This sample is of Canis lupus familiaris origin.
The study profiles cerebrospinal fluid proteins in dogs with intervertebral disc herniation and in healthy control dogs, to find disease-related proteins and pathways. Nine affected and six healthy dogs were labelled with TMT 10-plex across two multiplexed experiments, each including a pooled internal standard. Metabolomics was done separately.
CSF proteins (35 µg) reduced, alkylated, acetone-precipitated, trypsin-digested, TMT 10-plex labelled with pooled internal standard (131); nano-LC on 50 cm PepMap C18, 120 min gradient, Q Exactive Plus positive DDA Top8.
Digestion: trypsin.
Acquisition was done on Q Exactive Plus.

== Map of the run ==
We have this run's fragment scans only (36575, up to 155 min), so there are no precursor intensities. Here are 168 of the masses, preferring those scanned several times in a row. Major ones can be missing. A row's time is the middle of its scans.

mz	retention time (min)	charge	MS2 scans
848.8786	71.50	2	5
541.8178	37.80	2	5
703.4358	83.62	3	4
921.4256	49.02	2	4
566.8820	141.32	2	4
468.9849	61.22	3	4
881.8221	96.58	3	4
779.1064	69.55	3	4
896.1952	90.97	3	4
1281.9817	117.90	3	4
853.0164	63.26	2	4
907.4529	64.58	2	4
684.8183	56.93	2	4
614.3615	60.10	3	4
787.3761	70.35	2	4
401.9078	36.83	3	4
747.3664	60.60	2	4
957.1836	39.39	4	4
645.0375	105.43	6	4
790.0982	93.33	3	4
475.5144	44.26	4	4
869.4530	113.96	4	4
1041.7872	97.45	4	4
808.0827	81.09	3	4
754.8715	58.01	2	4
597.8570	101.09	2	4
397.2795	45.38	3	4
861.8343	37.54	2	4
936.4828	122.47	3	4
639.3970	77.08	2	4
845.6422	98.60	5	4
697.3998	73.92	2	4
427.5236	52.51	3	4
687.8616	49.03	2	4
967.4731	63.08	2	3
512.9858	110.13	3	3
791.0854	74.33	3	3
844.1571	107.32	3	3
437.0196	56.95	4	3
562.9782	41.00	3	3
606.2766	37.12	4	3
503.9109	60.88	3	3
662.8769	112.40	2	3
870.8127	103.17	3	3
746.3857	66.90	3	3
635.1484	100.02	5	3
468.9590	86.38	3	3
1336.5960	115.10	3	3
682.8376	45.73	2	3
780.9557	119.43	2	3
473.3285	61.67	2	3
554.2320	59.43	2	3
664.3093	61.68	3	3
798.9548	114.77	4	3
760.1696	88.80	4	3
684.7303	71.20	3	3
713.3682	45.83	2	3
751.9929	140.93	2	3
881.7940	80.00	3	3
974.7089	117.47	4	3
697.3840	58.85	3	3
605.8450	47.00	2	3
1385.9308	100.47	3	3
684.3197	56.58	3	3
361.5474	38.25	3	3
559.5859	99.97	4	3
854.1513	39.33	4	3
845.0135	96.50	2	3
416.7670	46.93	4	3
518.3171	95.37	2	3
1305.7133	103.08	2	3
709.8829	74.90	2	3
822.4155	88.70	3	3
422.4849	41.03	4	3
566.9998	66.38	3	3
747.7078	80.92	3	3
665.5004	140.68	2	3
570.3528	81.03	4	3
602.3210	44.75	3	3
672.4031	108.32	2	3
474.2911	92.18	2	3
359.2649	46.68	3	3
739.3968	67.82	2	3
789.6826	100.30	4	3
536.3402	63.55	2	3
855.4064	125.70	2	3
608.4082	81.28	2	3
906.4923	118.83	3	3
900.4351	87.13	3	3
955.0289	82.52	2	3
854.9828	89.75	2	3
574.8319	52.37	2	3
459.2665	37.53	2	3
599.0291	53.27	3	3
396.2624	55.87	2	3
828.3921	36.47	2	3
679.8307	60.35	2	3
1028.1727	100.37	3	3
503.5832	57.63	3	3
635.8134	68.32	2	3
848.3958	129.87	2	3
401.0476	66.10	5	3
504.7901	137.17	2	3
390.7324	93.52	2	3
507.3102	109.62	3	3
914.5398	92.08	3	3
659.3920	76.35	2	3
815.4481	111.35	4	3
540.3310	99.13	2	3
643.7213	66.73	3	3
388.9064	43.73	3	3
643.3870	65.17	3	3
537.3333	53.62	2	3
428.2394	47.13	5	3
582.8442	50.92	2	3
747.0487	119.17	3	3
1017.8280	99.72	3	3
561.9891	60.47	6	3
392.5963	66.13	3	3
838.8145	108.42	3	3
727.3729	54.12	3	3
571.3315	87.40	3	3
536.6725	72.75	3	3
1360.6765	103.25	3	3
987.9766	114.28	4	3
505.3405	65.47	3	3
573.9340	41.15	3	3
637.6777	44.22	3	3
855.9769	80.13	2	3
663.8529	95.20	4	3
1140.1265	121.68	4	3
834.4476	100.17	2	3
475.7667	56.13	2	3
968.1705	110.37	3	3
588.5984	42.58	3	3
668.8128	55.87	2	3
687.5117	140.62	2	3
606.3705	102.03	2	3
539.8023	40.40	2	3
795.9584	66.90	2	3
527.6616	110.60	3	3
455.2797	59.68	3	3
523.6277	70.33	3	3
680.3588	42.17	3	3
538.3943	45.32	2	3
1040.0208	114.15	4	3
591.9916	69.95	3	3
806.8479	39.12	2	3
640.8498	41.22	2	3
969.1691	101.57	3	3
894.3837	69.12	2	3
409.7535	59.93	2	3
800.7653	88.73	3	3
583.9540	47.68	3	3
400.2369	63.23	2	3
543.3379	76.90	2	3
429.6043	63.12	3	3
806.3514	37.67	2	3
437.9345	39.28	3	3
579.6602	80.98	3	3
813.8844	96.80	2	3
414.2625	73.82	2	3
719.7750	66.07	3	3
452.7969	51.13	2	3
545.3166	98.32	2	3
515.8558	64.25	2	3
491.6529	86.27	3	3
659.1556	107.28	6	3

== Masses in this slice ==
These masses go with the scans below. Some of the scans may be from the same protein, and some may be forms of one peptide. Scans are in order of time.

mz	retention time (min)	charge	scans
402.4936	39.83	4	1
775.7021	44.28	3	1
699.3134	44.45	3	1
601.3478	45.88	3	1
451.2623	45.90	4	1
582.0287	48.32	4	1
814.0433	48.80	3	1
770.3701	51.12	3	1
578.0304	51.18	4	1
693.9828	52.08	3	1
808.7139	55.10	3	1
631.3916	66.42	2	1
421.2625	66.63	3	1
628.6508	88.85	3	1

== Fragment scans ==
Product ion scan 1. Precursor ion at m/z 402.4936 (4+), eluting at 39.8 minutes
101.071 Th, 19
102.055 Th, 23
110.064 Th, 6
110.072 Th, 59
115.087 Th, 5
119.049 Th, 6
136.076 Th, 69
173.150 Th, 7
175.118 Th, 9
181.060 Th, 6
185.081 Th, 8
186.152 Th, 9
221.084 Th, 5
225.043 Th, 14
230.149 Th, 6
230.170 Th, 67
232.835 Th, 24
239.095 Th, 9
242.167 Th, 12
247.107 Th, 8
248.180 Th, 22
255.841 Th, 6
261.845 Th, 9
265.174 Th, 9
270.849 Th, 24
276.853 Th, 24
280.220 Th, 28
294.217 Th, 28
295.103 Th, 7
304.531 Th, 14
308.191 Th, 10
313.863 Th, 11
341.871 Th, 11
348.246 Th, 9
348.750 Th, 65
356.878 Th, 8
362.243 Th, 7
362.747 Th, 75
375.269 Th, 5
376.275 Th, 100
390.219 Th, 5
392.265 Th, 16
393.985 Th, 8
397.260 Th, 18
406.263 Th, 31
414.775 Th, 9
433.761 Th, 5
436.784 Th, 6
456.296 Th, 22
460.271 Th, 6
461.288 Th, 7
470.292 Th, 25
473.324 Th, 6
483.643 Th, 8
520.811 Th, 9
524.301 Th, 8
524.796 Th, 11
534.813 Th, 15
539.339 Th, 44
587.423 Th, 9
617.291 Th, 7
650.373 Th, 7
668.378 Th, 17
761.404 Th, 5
Possible sequences:
1) [+229.1629]-K[+229.1629]HSQEYK[+229.1629] (99%)
From: Secreted phosphoprotein 1 (SPP1, A0A8C0PHC3)
Marked peaks:
* 376.275 = y1 +K[+229.1629]
* 539.339 = y2 +Y
* 668.378 = y3 +E
* 587.423 = b1 +[+229.1629]-K[+229.1629]
* 294.217 = b1^2
* 362.747 = b2^2 +H
* 242.167 = b2^3
* 406.263 = b3^2 +S
* 470.292 = b4^2 +Q
* 313.863 = b4^3
* 534.813 = b5^2 +E
* 356.878 = b5^3
* 650.373 = y3-H2O
* 397.260 = b3-H2O^2
* 461.288 = b4-H2O^2
* 101.071 = imm Q
* 102.055 = imm E
* 110.072 = imm H
* 136.076 = imm Y
* 230.170 = whole tag

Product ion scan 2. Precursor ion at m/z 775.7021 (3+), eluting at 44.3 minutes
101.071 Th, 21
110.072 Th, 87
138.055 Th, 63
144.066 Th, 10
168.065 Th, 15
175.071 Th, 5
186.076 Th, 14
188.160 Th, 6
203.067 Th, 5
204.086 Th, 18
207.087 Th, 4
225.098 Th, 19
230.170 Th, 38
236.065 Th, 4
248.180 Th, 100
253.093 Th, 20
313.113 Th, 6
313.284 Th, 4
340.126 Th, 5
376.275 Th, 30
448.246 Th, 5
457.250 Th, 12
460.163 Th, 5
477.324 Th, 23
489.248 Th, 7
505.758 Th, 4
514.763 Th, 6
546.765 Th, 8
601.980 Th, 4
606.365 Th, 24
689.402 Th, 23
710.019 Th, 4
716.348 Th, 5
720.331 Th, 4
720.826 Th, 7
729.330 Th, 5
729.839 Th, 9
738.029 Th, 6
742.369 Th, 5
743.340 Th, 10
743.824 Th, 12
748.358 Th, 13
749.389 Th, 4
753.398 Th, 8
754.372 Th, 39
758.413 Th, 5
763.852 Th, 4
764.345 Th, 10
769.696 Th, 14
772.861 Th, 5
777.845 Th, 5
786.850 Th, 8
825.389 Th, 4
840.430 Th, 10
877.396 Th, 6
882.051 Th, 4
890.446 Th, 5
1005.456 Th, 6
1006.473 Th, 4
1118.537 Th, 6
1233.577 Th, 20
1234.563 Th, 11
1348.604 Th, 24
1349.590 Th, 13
Possible sequences:
1) [+229.1629]-DSQETSQLDDHSM[+15.9949]ETK[+229.1629] (99%)
From: Secreted phosphoprotein 1 (SPP1, A0A8C0PHC3)
Marked peaks:
* 376.275 = y1 +K[+229.1629]
* 477.324 = y2 +T
* 606.365 = y3 +E
* 753.398 = y4 +M[+15.9949]
* 840.430 = y5 +S
* 489.248 = y6^2 +H
* 546.765 = y7^2 +D
* 1005.456 = b7
* 1118.537 = b8 +L
* 1233.577 = b9 +D
* 1348.604 = b10 +D
* 743.340 = b11^2 +H
* 786.850 = b12^2 +S
* 689.402 = y4-CH4SO
* 457.250 = y6-CH4SO^2
* 514.763 = y7-CH4SO^2
* 777.845 = b12-H2O^2
* 754.372 = precursor-CH4SO^3
* 769.696 = precursor-H2O^3
* 340.126 = int. DHS
* 101.071 = imm Q
* 110.072 = imm H
* 230.170 = whole tag

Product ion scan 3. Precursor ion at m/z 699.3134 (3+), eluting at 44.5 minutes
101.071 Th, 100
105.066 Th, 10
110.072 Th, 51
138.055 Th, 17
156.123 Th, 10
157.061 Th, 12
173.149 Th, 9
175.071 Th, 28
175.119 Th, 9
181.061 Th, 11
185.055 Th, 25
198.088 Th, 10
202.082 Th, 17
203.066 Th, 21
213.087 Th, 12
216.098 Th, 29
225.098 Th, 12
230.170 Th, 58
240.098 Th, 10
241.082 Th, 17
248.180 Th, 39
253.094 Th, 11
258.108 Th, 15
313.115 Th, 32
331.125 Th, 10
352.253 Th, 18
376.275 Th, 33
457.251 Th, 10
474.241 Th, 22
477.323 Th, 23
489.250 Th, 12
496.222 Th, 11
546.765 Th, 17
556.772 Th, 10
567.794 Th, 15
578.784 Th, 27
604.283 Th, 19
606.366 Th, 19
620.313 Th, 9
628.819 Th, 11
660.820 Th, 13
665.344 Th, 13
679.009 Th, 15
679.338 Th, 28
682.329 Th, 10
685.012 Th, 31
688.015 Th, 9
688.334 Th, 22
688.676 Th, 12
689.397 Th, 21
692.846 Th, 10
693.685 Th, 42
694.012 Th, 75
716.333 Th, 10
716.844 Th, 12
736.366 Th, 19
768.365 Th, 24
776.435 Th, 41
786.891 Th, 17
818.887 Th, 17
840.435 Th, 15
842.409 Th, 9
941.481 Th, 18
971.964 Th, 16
Relative to scan 2, this peptide measures about 229.17 Da lighter. Shared peaks include scan 2's y1, y2, y3, y5, y6^2 and y7^2.
Possible sequences:
1) DSQETSQLDDHSM[+15.9949]ETK[+229.1629] (99%)
From: Secreted phosphoprotein 1 (SPP1, A0A8C0PHC3)
Marked peaks:
* 376.275 = y1 +K[+229.1629]
* 477.323 = y2 +T
* 606.366 = y3 +E
* 840.435 = y5 +SM[+15.9949]
* 489.250 = y6^2 +H
* 546.765 = y7^2 +D
* 604.283 = y8^2 +D
* 660.820 = y9^2 +L
* 768.365 = y11^2 +SQ
* 818.887 = y12^2 +T
* 203.066 = b2 +DS
* 331.125 = b3 +Q
* 776.435 = y5-CH4SO
* 457.251 = y6-CH4SO^2
* 628.819 = y9-CH4SO^2
* 716.333 = y10-NH3^2
* 736.366 = y11-CH4SO^2
* 786.891 = y12-CH4SO^2
* 185.055 = b2-H2O
* 313.115 = b3-H2O
* 175.071 = a2
* 101.071 = imm Q
* 110.072 = imm H
* 230.170 = whole tag

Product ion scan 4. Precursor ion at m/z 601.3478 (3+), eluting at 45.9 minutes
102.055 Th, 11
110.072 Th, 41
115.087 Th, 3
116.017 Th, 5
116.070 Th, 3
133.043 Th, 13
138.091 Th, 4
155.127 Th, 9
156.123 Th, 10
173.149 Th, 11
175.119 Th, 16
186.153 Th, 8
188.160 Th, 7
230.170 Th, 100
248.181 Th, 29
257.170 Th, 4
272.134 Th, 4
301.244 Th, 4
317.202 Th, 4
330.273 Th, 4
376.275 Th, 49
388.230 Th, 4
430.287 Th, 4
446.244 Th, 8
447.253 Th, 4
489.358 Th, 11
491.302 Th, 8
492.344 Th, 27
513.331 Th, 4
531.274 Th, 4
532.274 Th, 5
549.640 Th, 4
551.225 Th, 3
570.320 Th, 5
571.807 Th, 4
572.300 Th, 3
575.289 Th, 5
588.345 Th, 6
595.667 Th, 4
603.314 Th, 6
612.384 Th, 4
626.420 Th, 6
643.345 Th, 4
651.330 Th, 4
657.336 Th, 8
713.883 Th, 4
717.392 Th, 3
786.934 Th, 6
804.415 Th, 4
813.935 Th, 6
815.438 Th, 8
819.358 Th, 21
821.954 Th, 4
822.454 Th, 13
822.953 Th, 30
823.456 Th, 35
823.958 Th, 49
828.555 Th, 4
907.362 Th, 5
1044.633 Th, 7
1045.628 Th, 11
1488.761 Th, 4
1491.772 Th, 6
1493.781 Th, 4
Possible sequences:
1) [+229.1629]-SEEEDK[+229.1629]HLK[+229.1629] (99%)
From: Secreted phosphoprotein 1 (SPP1, A0A8C0PHC3)
Marked peaks:
* 376.275 = y1 +K[+229.1629]
* 489.358 = y2 +L
* 626.420 = y3 +H
* 492.344 = y4^2 +K[+229.1629]
* 317.202 = b1 +[+229.1629]-S
* 446.244 = b2 +E
* 575.289 = b3 +E
* 819.358 = b5 +ED
* 657.336 = b7^2 +K[+229.1629]H
* 713.883 = b8^2 +L
* 595.667 = precursor-NH3^3
* 102.055 = imm E
* 110.072 = imm H
* 230.170 = whole tag

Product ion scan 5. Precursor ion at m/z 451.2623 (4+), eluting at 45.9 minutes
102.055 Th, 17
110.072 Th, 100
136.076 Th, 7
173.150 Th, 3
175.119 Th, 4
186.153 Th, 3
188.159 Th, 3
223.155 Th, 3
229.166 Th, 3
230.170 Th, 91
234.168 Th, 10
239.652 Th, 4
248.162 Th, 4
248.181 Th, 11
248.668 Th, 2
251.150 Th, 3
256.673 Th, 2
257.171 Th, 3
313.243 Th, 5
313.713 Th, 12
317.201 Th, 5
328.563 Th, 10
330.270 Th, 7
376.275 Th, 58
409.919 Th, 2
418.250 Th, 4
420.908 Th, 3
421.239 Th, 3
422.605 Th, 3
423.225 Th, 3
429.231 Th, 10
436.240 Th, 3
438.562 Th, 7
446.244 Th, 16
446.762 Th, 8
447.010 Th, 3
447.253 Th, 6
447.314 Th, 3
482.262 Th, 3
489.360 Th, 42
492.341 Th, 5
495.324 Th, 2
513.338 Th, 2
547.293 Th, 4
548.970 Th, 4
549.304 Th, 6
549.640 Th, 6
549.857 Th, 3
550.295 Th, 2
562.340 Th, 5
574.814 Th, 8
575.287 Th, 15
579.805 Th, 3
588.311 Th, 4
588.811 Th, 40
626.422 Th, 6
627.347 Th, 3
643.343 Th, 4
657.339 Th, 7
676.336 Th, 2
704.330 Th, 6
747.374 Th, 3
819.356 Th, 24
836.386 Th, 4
Same neutral mass as scan 4, at another charge and at about the same time. Recurring here: scan 4's b2, b3, b5, b7^2, y1, y2, y3 and y4^2.
Possible sequences:
1) [+229.1629]-SEEEDK[+229.1629]HLK[+229.1629] (99%)
From: Secreted phosphoprotein 1 (SPP1, A0A8C0PHC3)
Marked peaks:
* 376.275 = y1 +K[+229.1629]
* 489.360 = y2 +L
* 626.422 = y3 +H
* 313.713 = y3^2
* 492.341 = y4^2 +K[+229.1629]
* 328.563 = y4^3
* 549.857 = y5^2 +D
* 409.919 = y6^3 +E
* 317.201 = b1 +[+229.1629]-S
* 446.244 = b2 +E
* 575.287 = b3 +E
* 704.330 = b4 +E
* 819.356 = b5 +D
* 588.811 = b6^2 +K[+229.1629]
* 657.339 = b7^2 +H
* 438.562 = b7^3
* 579.805 = b6-H2O^2
* 418.250 = a2
* 547.293 = a3
* 676.336 = a4
* 446.762 = precursor-H2O^4
* 447.010 = precursor-NH3^4
* 223.155 = int. HL-CO
* 251.150 = int. HL
* 495.324 = int. K[+229.1629]H
* 102.055 = imm E
* 110.072 = imm H
* 230.170 = whole tag

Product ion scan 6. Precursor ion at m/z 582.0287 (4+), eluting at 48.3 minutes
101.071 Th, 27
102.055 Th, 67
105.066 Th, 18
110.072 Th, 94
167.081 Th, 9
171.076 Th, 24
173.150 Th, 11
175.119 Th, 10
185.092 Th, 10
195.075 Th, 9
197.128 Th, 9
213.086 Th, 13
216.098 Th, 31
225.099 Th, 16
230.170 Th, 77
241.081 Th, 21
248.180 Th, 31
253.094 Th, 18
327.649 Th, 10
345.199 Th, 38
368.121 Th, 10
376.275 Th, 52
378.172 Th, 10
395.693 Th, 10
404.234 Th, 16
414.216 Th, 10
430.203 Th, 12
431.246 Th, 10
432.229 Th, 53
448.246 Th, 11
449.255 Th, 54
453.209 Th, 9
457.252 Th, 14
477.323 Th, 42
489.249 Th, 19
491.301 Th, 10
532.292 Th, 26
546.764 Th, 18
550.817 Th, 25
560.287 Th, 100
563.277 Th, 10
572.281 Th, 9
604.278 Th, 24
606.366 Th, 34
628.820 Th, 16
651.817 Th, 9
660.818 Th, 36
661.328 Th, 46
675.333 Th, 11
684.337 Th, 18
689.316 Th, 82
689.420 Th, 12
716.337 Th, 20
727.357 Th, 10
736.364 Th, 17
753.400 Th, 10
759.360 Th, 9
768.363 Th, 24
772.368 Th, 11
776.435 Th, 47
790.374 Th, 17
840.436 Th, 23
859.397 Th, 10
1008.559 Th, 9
The same neutral mass as scan 2, in a different charge state, but 4 min later. Shared peaks include that scan's y1, y2, y3, y4, y5, y6^2 and y7^2.
Possible sequences:
1) [+229.1629]-DSQETSQLDDHSM[+15.9949]ETK[+229.1629] (99%)
From: Secreted phosphoprotein 1 (SPP1, A0A8C0PHC3)
Marked peaks:
* 376.275 = y1 +K[+229.1629]
* 477.323 = y2 +T
* 606.366 = y3 +E
* 753.400 = y4 +M[+15.9949]
* 840.436 = y5 +S
* 489.249 = y6^2 +H
* 546.764 = y7^2 +D
* 604.278 = y8^2 +D
* 660.818 = y9^2 +L
* 768.363 = y11^2 +SQ
* 345.199 = b1 +[+229.1629]-D
* 432.229 = b2 +S
* 560.287 = b3 +Q
* 790.374 = b5 +ET
* 776.435 = y5-CH4SO
* 457.252 = y6-CH4SO^2
* 572.281 = y8-CH4SO^2
* 628.820 = y9-CH4SO^2
* 651.817 = y9-H2O^2
* 716.337 = y10-NH3^2
* 736.364 = y11-CH4SO^2
* 759.360 = y11-H2O^2
* 414.216 = b2-H2O
* 772.368 = b5-H2O
* 859.397 = b6-H2O
* 404.234 = a2
* 532.292 = a3
* 216.098 = int. SQ
* 225.099 = int. HS
* 253.094 = int. DH
* 368.121 = int. DDH
* 101.071 = imm Q
* 102.055 = imm E
* 110.072 = imm H
* 230.170 = whole tag

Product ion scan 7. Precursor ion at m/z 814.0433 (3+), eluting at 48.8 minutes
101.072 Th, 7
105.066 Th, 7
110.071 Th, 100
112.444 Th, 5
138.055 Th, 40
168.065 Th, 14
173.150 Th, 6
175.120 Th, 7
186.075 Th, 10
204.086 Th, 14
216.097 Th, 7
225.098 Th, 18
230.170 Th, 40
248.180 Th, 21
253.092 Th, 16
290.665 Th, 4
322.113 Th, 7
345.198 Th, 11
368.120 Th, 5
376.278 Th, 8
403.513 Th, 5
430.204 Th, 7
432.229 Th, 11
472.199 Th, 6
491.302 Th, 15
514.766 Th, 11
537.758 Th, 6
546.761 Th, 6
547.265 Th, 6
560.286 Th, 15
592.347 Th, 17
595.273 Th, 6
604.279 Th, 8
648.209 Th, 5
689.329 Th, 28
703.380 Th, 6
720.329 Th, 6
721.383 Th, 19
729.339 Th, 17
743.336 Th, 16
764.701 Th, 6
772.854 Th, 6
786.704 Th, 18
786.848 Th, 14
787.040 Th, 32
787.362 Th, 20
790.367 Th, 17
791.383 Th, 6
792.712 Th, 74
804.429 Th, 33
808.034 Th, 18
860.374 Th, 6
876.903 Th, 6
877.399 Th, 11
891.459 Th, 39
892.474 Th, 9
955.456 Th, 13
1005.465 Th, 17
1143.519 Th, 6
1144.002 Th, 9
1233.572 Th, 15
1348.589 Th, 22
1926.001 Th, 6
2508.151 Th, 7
Relative to scan 6, this peptide measures about 115.02 Da heavier. The peaks in common include that scan's b1, b2, b3 and b5. Shifted by that mass, divided by the ion's charge: scan 6's y1 to 491.302 (y2 here), y2 to 592.347 (y3 here), y3 to 721.383 (y4 here), y5 to 955.456 (y6 here), y6^2 to 546.761 (y7^2 here).
Possible sequences:
1) [+229.1629]-DSQETSQLDDHSM[+15.9949]ETK[+229.1629]D (99%)
From: Secreted phosphoprotein 1 (SPP1, A0A8C0PHC3)
Marked peaks:
* 491.302 = y2 +K[+229.1629]D
* 592.347 = y3 +T
* 721.383 = y4 +E
* 955.456 = y6 +SM[+15.9949]
* 546.761 = y7^2 +H
* 604.279 = y8^2 +D
* 345.198 = b1 +[+229.1629]-D
* 432.229 = b2 +S
* 560.286 = b3 +Q
* 689.329 = b4 +E
* 790.367 = b5 +T
* 877.399 = b6 +S
* 1005.465 = b7 +Q
* 1233.572 = b9 +LD
* 1348.589 = b10 +D
* 743.336 = b11^2 +H
* 786.848 = b12^2 +S
* 860.374 = b13^2 +M[+15.9949]
* 703.380 = y4-H2O
* 804.429 = y5-CH4SO
* 891.459 = y6-CH4SO
* 514.766 = y7-CH4SO^2
* 537.758 = y7-H2O^2
* 595.273 = y8-H2O^2
* 792.712 = precursor-CH4SO^3
* 808.034 = precursor-H2O^3
* 216.097 = int. SQ
* 225.098 = int. HS
* 253.092 = int. DH
* 368.120 = int. DDH
* 472.199 = int. QLDD
* 101.072 = imm Q
* 110.071 = imm H
* 230.170 = whole tag
* 547.265 = y7^2 isotope

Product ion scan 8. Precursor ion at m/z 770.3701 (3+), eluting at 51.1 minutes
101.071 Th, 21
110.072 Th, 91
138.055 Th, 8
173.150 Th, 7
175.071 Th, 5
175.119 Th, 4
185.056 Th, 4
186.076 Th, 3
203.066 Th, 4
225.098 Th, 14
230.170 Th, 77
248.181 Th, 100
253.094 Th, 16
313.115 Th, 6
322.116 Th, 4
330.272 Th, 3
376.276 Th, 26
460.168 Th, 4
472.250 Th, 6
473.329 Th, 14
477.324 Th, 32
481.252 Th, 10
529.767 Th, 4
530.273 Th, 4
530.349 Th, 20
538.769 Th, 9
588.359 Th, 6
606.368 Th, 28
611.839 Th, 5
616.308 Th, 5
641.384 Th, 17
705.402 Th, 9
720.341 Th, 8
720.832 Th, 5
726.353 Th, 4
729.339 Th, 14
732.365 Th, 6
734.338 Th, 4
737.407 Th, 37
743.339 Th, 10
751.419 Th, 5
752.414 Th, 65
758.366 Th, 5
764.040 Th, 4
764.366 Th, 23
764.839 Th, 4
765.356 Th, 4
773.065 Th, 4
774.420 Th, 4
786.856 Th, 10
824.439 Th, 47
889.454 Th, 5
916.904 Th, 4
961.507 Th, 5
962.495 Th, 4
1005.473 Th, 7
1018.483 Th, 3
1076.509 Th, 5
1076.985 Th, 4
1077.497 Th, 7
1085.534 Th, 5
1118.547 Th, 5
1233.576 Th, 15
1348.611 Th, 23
Against scan 2, this peptide measures about 16.00 Da lighter. The peaks in common include scan 2's b8, b9, b10, b11^2, b12^2, y1, y2 and y3. Shifted by that mass, divided by the ion's charge: scan 2's y4 to 737.407, y5 to 824.439, y6^2 to 481.252, y7^2 to 538.769.
Possible sequences:
1) [+229.1629]-DSQETSQLDDHSMETK[+229.1629] (99%)
From: Secreted phosphoprotein 1 (SPP1, A0A8C0PHC3)
Marked peaks:
* 376.276 = y1 +K[+229.1629]
* 477.324 = y2 +T
* 606.368 = y3 +E
* 737.407 = y4 +M
* 824.439 = y5 +S
* 961.507 = y6 +H
* 481.252 = y6^2
* 538.769 = y7^2 +D
* 1005.473 = b7
* 1118.547 = b8 +L
* 1233.576 = b9 +D
* 1348.611 = b10 +D
* 743.339 = b11^2 +H
* 786.856 = b12^2 +S
* 916.904 = b14^2 +ME
* 588.359 = y3-H2O
* 472.250 = y6-H2O^2
* 529.767 = y7-H2O^2
* 734.338 = b11-H2O^2
* 764.366 = precursor-H2O^3
* 225.098 = int. HS
* 253.094 = int. DH
* 101.071 = imm Q
* 110.072 = imm H
* 230.170 = whole tag
* 530.273 = y7-H2O^2 isotope

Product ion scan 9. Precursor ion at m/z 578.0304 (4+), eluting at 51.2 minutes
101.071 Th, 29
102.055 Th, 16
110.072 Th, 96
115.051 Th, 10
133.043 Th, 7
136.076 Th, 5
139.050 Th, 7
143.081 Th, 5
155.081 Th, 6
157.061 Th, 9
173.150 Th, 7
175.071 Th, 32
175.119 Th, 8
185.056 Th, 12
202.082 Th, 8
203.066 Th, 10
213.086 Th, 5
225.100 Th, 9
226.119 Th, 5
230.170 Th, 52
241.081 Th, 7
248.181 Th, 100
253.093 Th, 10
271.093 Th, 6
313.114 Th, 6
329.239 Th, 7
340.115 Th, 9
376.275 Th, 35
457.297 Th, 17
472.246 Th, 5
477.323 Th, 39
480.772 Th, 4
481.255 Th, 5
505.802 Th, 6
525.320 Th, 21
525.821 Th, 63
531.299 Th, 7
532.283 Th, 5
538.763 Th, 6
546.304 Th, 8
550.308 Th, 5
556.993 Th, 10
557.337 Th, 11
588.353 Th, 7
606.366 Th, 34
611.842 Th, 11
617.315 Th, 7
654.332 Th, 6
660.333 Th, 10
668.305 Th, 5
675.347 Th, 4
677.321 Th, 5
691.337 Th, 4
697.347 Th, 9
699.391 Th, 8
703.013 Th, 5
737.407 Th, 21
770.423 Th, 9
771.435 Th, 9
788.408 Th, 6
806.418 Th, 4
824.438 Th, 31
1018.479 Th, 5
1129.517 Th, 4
The same neutral mass as scan 8, at another charge and at about the same time. Shared peaks include that scan's y1, y2, y3, y4, y5, y6^2 and y7^2.
Possible sequences:
1) [+229.1629]-DSQETSQLDDHSMETK[+229.1629] (90%)
From: Secreted phosphoprotein 1 (SPP1, A0A8C0PHC3)
Marked peaks:
* 376.275 = y1 +K[+229.1629]
* 477.323 = y2 +T
* 606.366 = y3 +E
* 737.407 = y4 +M
* 824.438 = y5 +S
* 481.255 = y6^2 +H
* 538.763 = y7^2 +D
* 588.353 = y3-H2O
* 472.246 = y6-H2O^2
* 101.071 = imm Q
* 102.055 = imm E
* 110.072 = imm H
* 230.170 = whole tag

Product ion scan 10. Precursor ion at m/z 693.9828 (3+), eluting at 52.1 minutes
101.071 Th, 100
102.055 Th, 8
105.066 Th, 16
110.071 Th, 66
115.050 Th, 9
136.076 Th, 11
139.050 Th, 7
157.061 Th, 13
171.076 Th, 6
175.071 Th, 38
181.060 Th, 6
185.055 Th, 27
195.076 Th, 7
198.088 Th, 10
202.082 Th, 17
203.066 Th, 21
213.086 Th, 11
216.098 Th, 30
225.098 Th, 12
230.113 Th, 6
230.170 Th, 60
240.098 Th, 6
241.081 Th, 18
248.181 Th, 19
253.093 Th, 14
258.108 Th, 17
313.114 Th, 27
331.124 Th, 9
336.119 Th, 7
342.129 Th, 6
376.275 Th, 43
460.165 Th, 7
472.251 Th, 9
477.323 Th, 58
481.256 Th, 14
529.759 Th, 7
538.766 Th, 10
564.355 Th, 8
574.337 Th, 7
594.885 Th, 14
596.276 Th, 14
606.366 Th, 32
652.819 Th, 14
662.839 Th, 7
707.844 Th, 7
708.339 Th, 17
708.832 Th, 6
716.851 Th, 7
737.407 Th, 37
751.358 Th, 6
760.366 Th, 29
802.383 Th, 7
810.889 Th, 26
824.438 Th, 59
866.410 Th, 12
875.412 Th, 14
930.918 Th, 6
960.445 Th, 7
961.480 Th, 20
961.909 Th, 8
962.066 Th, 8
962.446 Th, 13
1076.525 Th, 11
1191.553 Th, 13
Relative to scan 8, the neutral mass is about 229.16 Da lighter. Recurring here: scan 8's y1, y2, y3, y4, y5, y6^2 and y7^2.
Possible sequences:
1) DSQETSQLDDHSMETK[+229.1629] (99%)
From: Secreted phosphoprotein 1 (SPP1, A0A8C0PHC3)
Marked peaks:
* 376.275 = y1 +K[+229.1629]
* 477.323 = y2 +T
* 606.366 = y3 +E
* 737.407 = y4 +M
* 824.438 = y5 +S
* 481.256 = y6^2 +H
* 1076.525 = y7 +D
* 538.766 = y7^2
* 1191.553 = y8 +D
* 596.276 = y8^2
* 652.819 = y9^2 +L
* 716.851 = y10^2 +Q
* 760.366 = y11^2 +S
* 810.889 = y12^2 +T
* 875.412 = y13^2 +E
* 203.066 = b2 +DS
* 331.124 = b3 +Q
* 460.165 = b4 +E
* 472.251 = y6-H2O^2
* 529.759 = y7-H2O^2
* 707.844 = y10-H2O^2
* 708.339 = y10-NH3^2
* 751.358 = y11-H2O^2
* 802.383 = y12-NH3^2
* 866.410 = y13-H2O^2
* 185.055 = b2-H2O
* 313.114 = b3-H2O
* 175.071 = a2
* 198.088 = int. SQ-H2O
* 216.098 = int. SQ
* 225.098 = int. HS
* 230.113 = int. QE-CO
* 240.098 = int. QE-H2O
* 253.093 = int. DH
* 258.108 = int. QE
* 101.071 = imm Q
* 102.055 = imm E
* 110.071 = imm H
* 230.170 = whole tag

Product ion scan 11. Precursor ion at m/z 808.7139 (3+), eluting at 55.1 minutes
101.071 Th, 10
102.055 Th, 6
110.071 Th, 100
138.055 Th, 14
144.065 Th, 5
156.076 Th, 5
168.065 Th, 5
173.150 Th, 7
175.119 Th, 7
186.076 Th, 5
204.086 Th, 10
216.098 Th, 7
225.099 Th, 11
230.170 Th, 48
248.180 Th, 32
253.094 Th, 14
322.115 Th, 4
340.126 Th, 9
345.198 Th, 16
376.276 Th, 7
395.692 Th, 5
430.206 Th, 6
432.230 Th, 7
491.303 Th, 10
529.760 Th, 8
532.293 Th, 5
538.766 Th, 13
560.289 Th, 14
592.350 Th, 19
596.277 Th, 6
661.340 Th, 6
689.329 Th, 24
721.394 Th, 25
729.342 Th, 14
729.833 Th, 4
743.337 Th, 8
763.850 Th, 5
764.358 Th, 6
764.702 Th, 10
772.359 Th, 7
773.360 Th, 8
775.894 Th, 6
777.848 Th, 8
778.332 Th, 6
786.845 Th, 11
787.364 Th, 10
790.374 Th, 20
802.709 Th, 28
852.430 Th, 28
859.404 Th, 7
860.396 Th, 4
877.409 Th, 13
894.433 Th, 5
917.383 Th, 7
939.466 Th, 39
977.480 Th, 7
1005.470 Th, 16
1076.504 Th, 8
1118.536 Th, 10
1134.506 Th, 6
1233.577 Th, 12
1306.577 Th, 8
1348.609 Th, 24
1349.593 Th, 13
Against scan 7, the neutral mass is about 15.99 Da lighter. Recurring here: that scan's b7, b9, b10, b11^2, b12^2, y2, y3 and y4. Shifted by that mass, divided by the ion's charge: that scan's y6 to 939.466, y7^2 to 538.766, y8^2 to 596.277.
Possible sequences:
1) [+229.1629]-DSQETSQLDDHSMETK[+229.1629]D (99%)
From: Secreted phosphoprotein 1 (SPP1, A0A8C0PHC3)
Marked peaks:
* 491.303 = y2 +K[+229.1629]D
* 592.350 = y3 +T
* 721.394 = y4 +E
* 852.430 = y5 +M
* 939.466 = y6 +S
* 538.766 = y7^2 +H
* 596.277 = y8^2 +D
* 1306.577 = y9 +D
* 345.198 = b1 +[+229.1629]-D
* 432.230 = b2 +S
* 560.289 = b3 +Q
* 689.329 = b4 +E
* 790.374 = b5 +T
* 877.409 = b6 +S
* 1005.470 = b7 +Q
* 1118.536 = b8 +L
* 1233.577 = b9 +D
* 1348.609 = b10 +D
* 743.337 = b11^2 +H
* 786.845 = b12^2 +S
* 529.760 = y7-H2O^2
* 772.359 = b5-H2O
* 773.360 = b5-NH3
* 859.404 = b6-H2O
* 860.396 = b6-NH3
* 777.848 = b12-H2O^2
* 778.332 = b12-NH3^2
* 532.293 = a3
* 802.709 = precursor-H2O^3
* 216.098 = int. SQ
* 225.099 = int. HS
* 253.094 = int. DH
* 322.115 = int. DHS-H2O
* 340.126 = int. DHS
* 101.071 = imm Q
* 102.055 = imm E
* 110.071 = imm H
* 230.170 = whole tag

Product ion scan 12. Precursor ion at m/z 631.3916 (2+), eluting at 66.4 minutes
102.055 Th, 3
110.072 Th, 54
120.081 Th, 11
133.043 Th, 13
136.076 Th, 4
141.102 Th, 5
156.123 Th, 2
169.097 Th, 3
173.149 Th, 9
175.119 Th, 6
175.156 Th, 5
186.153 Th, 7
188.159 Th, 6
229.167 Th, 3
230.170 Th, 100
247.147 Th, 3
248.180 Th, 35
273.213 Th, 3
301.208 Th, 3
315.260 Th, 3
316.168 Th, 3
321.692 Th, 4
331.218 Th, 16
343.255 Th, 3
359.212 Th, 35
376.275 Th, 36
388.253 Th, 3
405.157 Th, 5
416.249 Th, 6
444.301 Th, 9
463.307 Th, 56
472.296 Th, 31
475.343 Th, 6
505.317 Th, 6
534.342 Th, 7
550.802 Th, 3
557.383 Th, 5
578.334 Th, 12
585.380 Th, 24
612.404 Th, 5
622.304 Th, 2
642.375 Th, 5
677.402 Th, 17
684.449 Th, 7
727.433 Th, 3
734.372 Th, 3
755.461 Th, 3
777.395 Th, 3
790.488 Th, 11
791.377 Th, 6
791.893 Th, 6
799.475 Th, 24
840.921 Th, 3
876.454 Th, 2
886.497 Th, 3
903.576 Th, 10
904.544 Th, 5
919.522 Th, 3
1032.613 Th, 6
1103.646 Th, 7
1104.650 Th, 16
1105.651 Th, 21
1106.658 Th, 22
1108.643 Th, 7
Possible sequences:
1) [+229.1629]-ELIVDSK[+229.1629] (99%)
From: Secreted phosphoprotein 1 (SPP1, A0A8C0PHC3)
Marked peaks:
* 376.275 = y1 +K[+229.1629]
* 463.307 = y2 +S
* 578.334 = y3 +D
* 677.402 = y4 +V
* 790.488 = y5 +I
* 903.576 = y6 +L
* 359.212 = b1 +[+229.1629]-E
* 472.296 = b2 +L
* 585.380 = b3 +I
* 684.449 = b4 +V
* 799.475 = b5 +D
* 331.218 = a1
* 444.301 = a2
* 557.383 = a3
* 102.055 = imm E
* 230.170 = whole tag

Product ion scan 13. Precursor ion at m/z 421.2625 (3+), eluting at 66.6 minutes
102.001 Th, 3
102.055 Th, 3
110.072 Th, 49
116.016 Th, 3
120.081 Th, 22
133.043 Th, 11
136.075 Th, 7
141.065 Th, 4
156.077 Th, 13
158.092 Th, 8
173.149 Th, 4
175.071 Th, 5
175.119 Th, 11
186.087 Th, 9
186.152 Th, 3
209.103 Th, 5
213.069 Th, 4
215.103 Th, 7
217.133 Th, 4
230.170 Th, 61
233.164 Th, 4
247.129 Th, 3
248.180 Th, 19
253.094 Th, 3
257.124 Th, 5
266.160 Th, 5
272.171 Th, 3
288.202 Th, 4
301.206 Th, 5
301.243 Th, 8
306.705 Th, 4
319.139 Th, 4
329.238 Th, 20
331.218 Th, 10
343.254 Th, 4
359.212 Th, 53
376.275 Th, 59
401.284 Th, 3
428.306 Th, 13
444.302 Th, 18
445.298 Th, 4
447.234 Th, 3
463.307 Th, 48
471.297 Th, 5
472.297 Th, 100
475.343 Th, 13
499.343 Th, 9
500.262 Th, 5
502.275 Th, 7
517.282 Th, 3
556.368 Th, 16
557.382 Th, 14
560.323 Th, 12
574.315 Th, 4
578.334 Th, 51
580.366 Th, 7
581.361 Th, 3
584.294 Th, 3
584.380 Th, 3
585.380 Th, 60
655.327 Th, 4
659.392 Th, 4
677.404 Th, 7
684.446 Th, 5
Same neutral mass as scan 12, at another charge and at about the same time. Shared peaks include scan 12's b1, b2, b3, b4, y1, y2, y3 and y4.
Possible sequences:
1) [+229.1629]-ELIVDSK[+229.1629] (99%)
From: Secreted phosphoprotein 1 (SPP1, A0A8C0PHC3)
Marked peaks:
* 376.275 = y1 +K[+229.1629]
* 463.307 = y2 +S
* 578.334 = y3 +D
* 677.404 = y4 +V
* 359.212 = b1 +[+229.1629]-E
* 472.297 = b2 +L
* 585.380 = b3 +I
* 684.446 = b4 +V
* 445.298 = y2-H2O
* 560.323 = y3-H2O
* 659.392 = y4-H2O
* 331.218 = a1
* 444.302 = a2
* 557.382 = a3
* 215.103 = int. VD
* 102.055 = imm E
* 230.170 = whole tag

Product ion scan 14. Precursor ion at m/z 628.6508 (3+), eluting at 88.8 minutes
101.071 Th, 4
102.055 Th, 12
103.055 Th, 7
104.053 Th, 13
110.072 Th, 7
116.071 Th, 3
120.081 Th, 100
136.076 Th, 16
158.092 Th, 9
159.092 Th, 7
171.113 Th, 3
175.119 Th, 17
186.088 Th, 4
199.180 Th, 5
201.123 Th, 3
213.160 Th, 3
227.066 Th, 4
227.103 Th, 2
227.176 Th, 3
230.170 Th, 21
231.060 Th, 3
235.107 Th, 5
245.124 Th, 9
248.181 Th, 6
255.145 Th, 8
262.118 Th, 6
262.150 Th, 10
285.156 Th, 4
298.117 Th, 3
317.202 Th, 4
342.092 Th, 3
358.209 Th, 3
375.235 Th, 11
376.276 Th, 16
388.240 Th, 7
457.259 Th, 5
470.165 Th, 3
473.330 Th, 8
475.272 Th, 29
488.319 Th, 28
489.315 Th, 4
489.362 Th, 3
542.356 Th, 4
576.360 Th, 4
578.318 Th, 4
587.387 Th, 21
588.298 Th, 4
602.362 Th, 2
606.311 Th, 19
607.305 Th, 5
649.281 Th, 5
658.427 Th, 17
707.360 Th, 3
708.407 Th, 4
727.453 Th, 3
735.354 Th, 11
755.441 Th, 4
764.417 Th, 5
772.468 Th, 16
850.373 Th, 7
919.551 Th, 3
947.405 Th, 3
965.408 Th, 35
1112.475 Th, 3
Possible sequences:
1) [+229.1629]-SASMEDDFNAVLLSR (99%)
From: Secreted phosphoprotein 1 (SPP1, A0A8C0PHC3)
Marked peaks:
* 175.119 = y1 +R
* 262.150 = y2 +S
* 375.235 = y3 +L
* 488.319 = y4 +L
* 587.387 = y5 +V
* 658.427 = y6 +A
* 772.468 = y7 +N
* 317.202 = b1 +[+229.1629]-S
* 388.240 = b2 +A
* 475.272 = b3 +S
* 606.311 = b4 +M
* 735.354 = b5 +E
* 850.373 = b6 +D
* 965.408 = b7 +D
* 1112.475 = b8 +F
* 158.092 = y1-NH3
* 245.124 = y2-NH3
* 358.209 = y3-NH3
* 755.441 = y7-NH3
* 457.259 = b3-H2O
* 588.298 = b4-H2O
* 947.405 = b7-H2O
* 578.318 = a4
* 707.360 = a5
* 171.113 = int. AV
* 186.088 = int. NA
* 199.180 = int. LL-CO
* 201.123 = int. LS
* 213.160 = int. VL
* 227.176 = int. LL
* 231.060 = int. DD
* 262.118 = int. FN
* 285.156 = int. NAV
* 102.055 = imm E
* 104.053 = imm M
* 120.081 = imm F
* 230.170 = whole tag

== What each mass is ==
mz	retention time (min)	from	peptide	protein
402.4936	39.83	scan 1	[+229.1629]-K[+229.1629]HSQEYK[+229.1629]	SPP1
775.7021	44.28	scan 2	[+229.1629]-DSQETSQLDDHSM[+15.9949]ETK[+229.1629]	SPP1
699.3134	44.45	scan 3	DSQETSQLDDHSM[+15.9949]ETK[+229.1629]	SPP1
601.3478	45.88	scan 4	[+229.1629]-SEEEDK[+229.1629]HLK[+229.1629]	SPP1
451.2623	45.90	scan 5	[+229.1629]-SEEEDK[+229.1629]HLK[+229.1629]	SPP1
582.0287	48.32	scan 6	[+229.1629]-DSQETSQLDDHSM[+15.9949]ETK[+229.1629]	SPP1
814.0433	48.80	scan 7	[+229.1629]-DSQETSQLDDHSM[+15.9949]ETK[+229.1629]D	SPP1
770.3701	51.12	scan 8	[+229.1629]-DSQETSQLDDHSMETK[+229.1629]	SPP1
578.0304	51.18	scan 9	[+229.1629]-DSQETSQLDDHSMETK[+229.1629]	SPP1
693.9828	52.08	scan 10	DSQETSQLDDHSMETK[+229.1629]	SPP1
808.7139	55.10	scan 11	[+229.1629]-DSQETSQLDDHSMETK[+229.1629]D	SPP1
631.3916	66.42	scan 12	[+229.1629]-ELIVDSK[+229.1629]	SPP1
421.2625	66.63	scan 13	[+229.1629]-ELIVDSK[+229.1629]	SPP1
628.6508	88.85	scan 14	[+229.1629]-SASMEDDFNAVLLSR	SPP1

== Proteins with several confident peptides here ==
- Scans 1, 2, 3, 4, 5, 6, 7, 8, 9, 10, 11, 12, 13 and 14: 6 peptides of Secreted phosphoprotein 1 (SPP1, A0A8C0PHC3). These scans cover residues 184-198, 212-228, 230-236 and 273-288 of its 303 residues.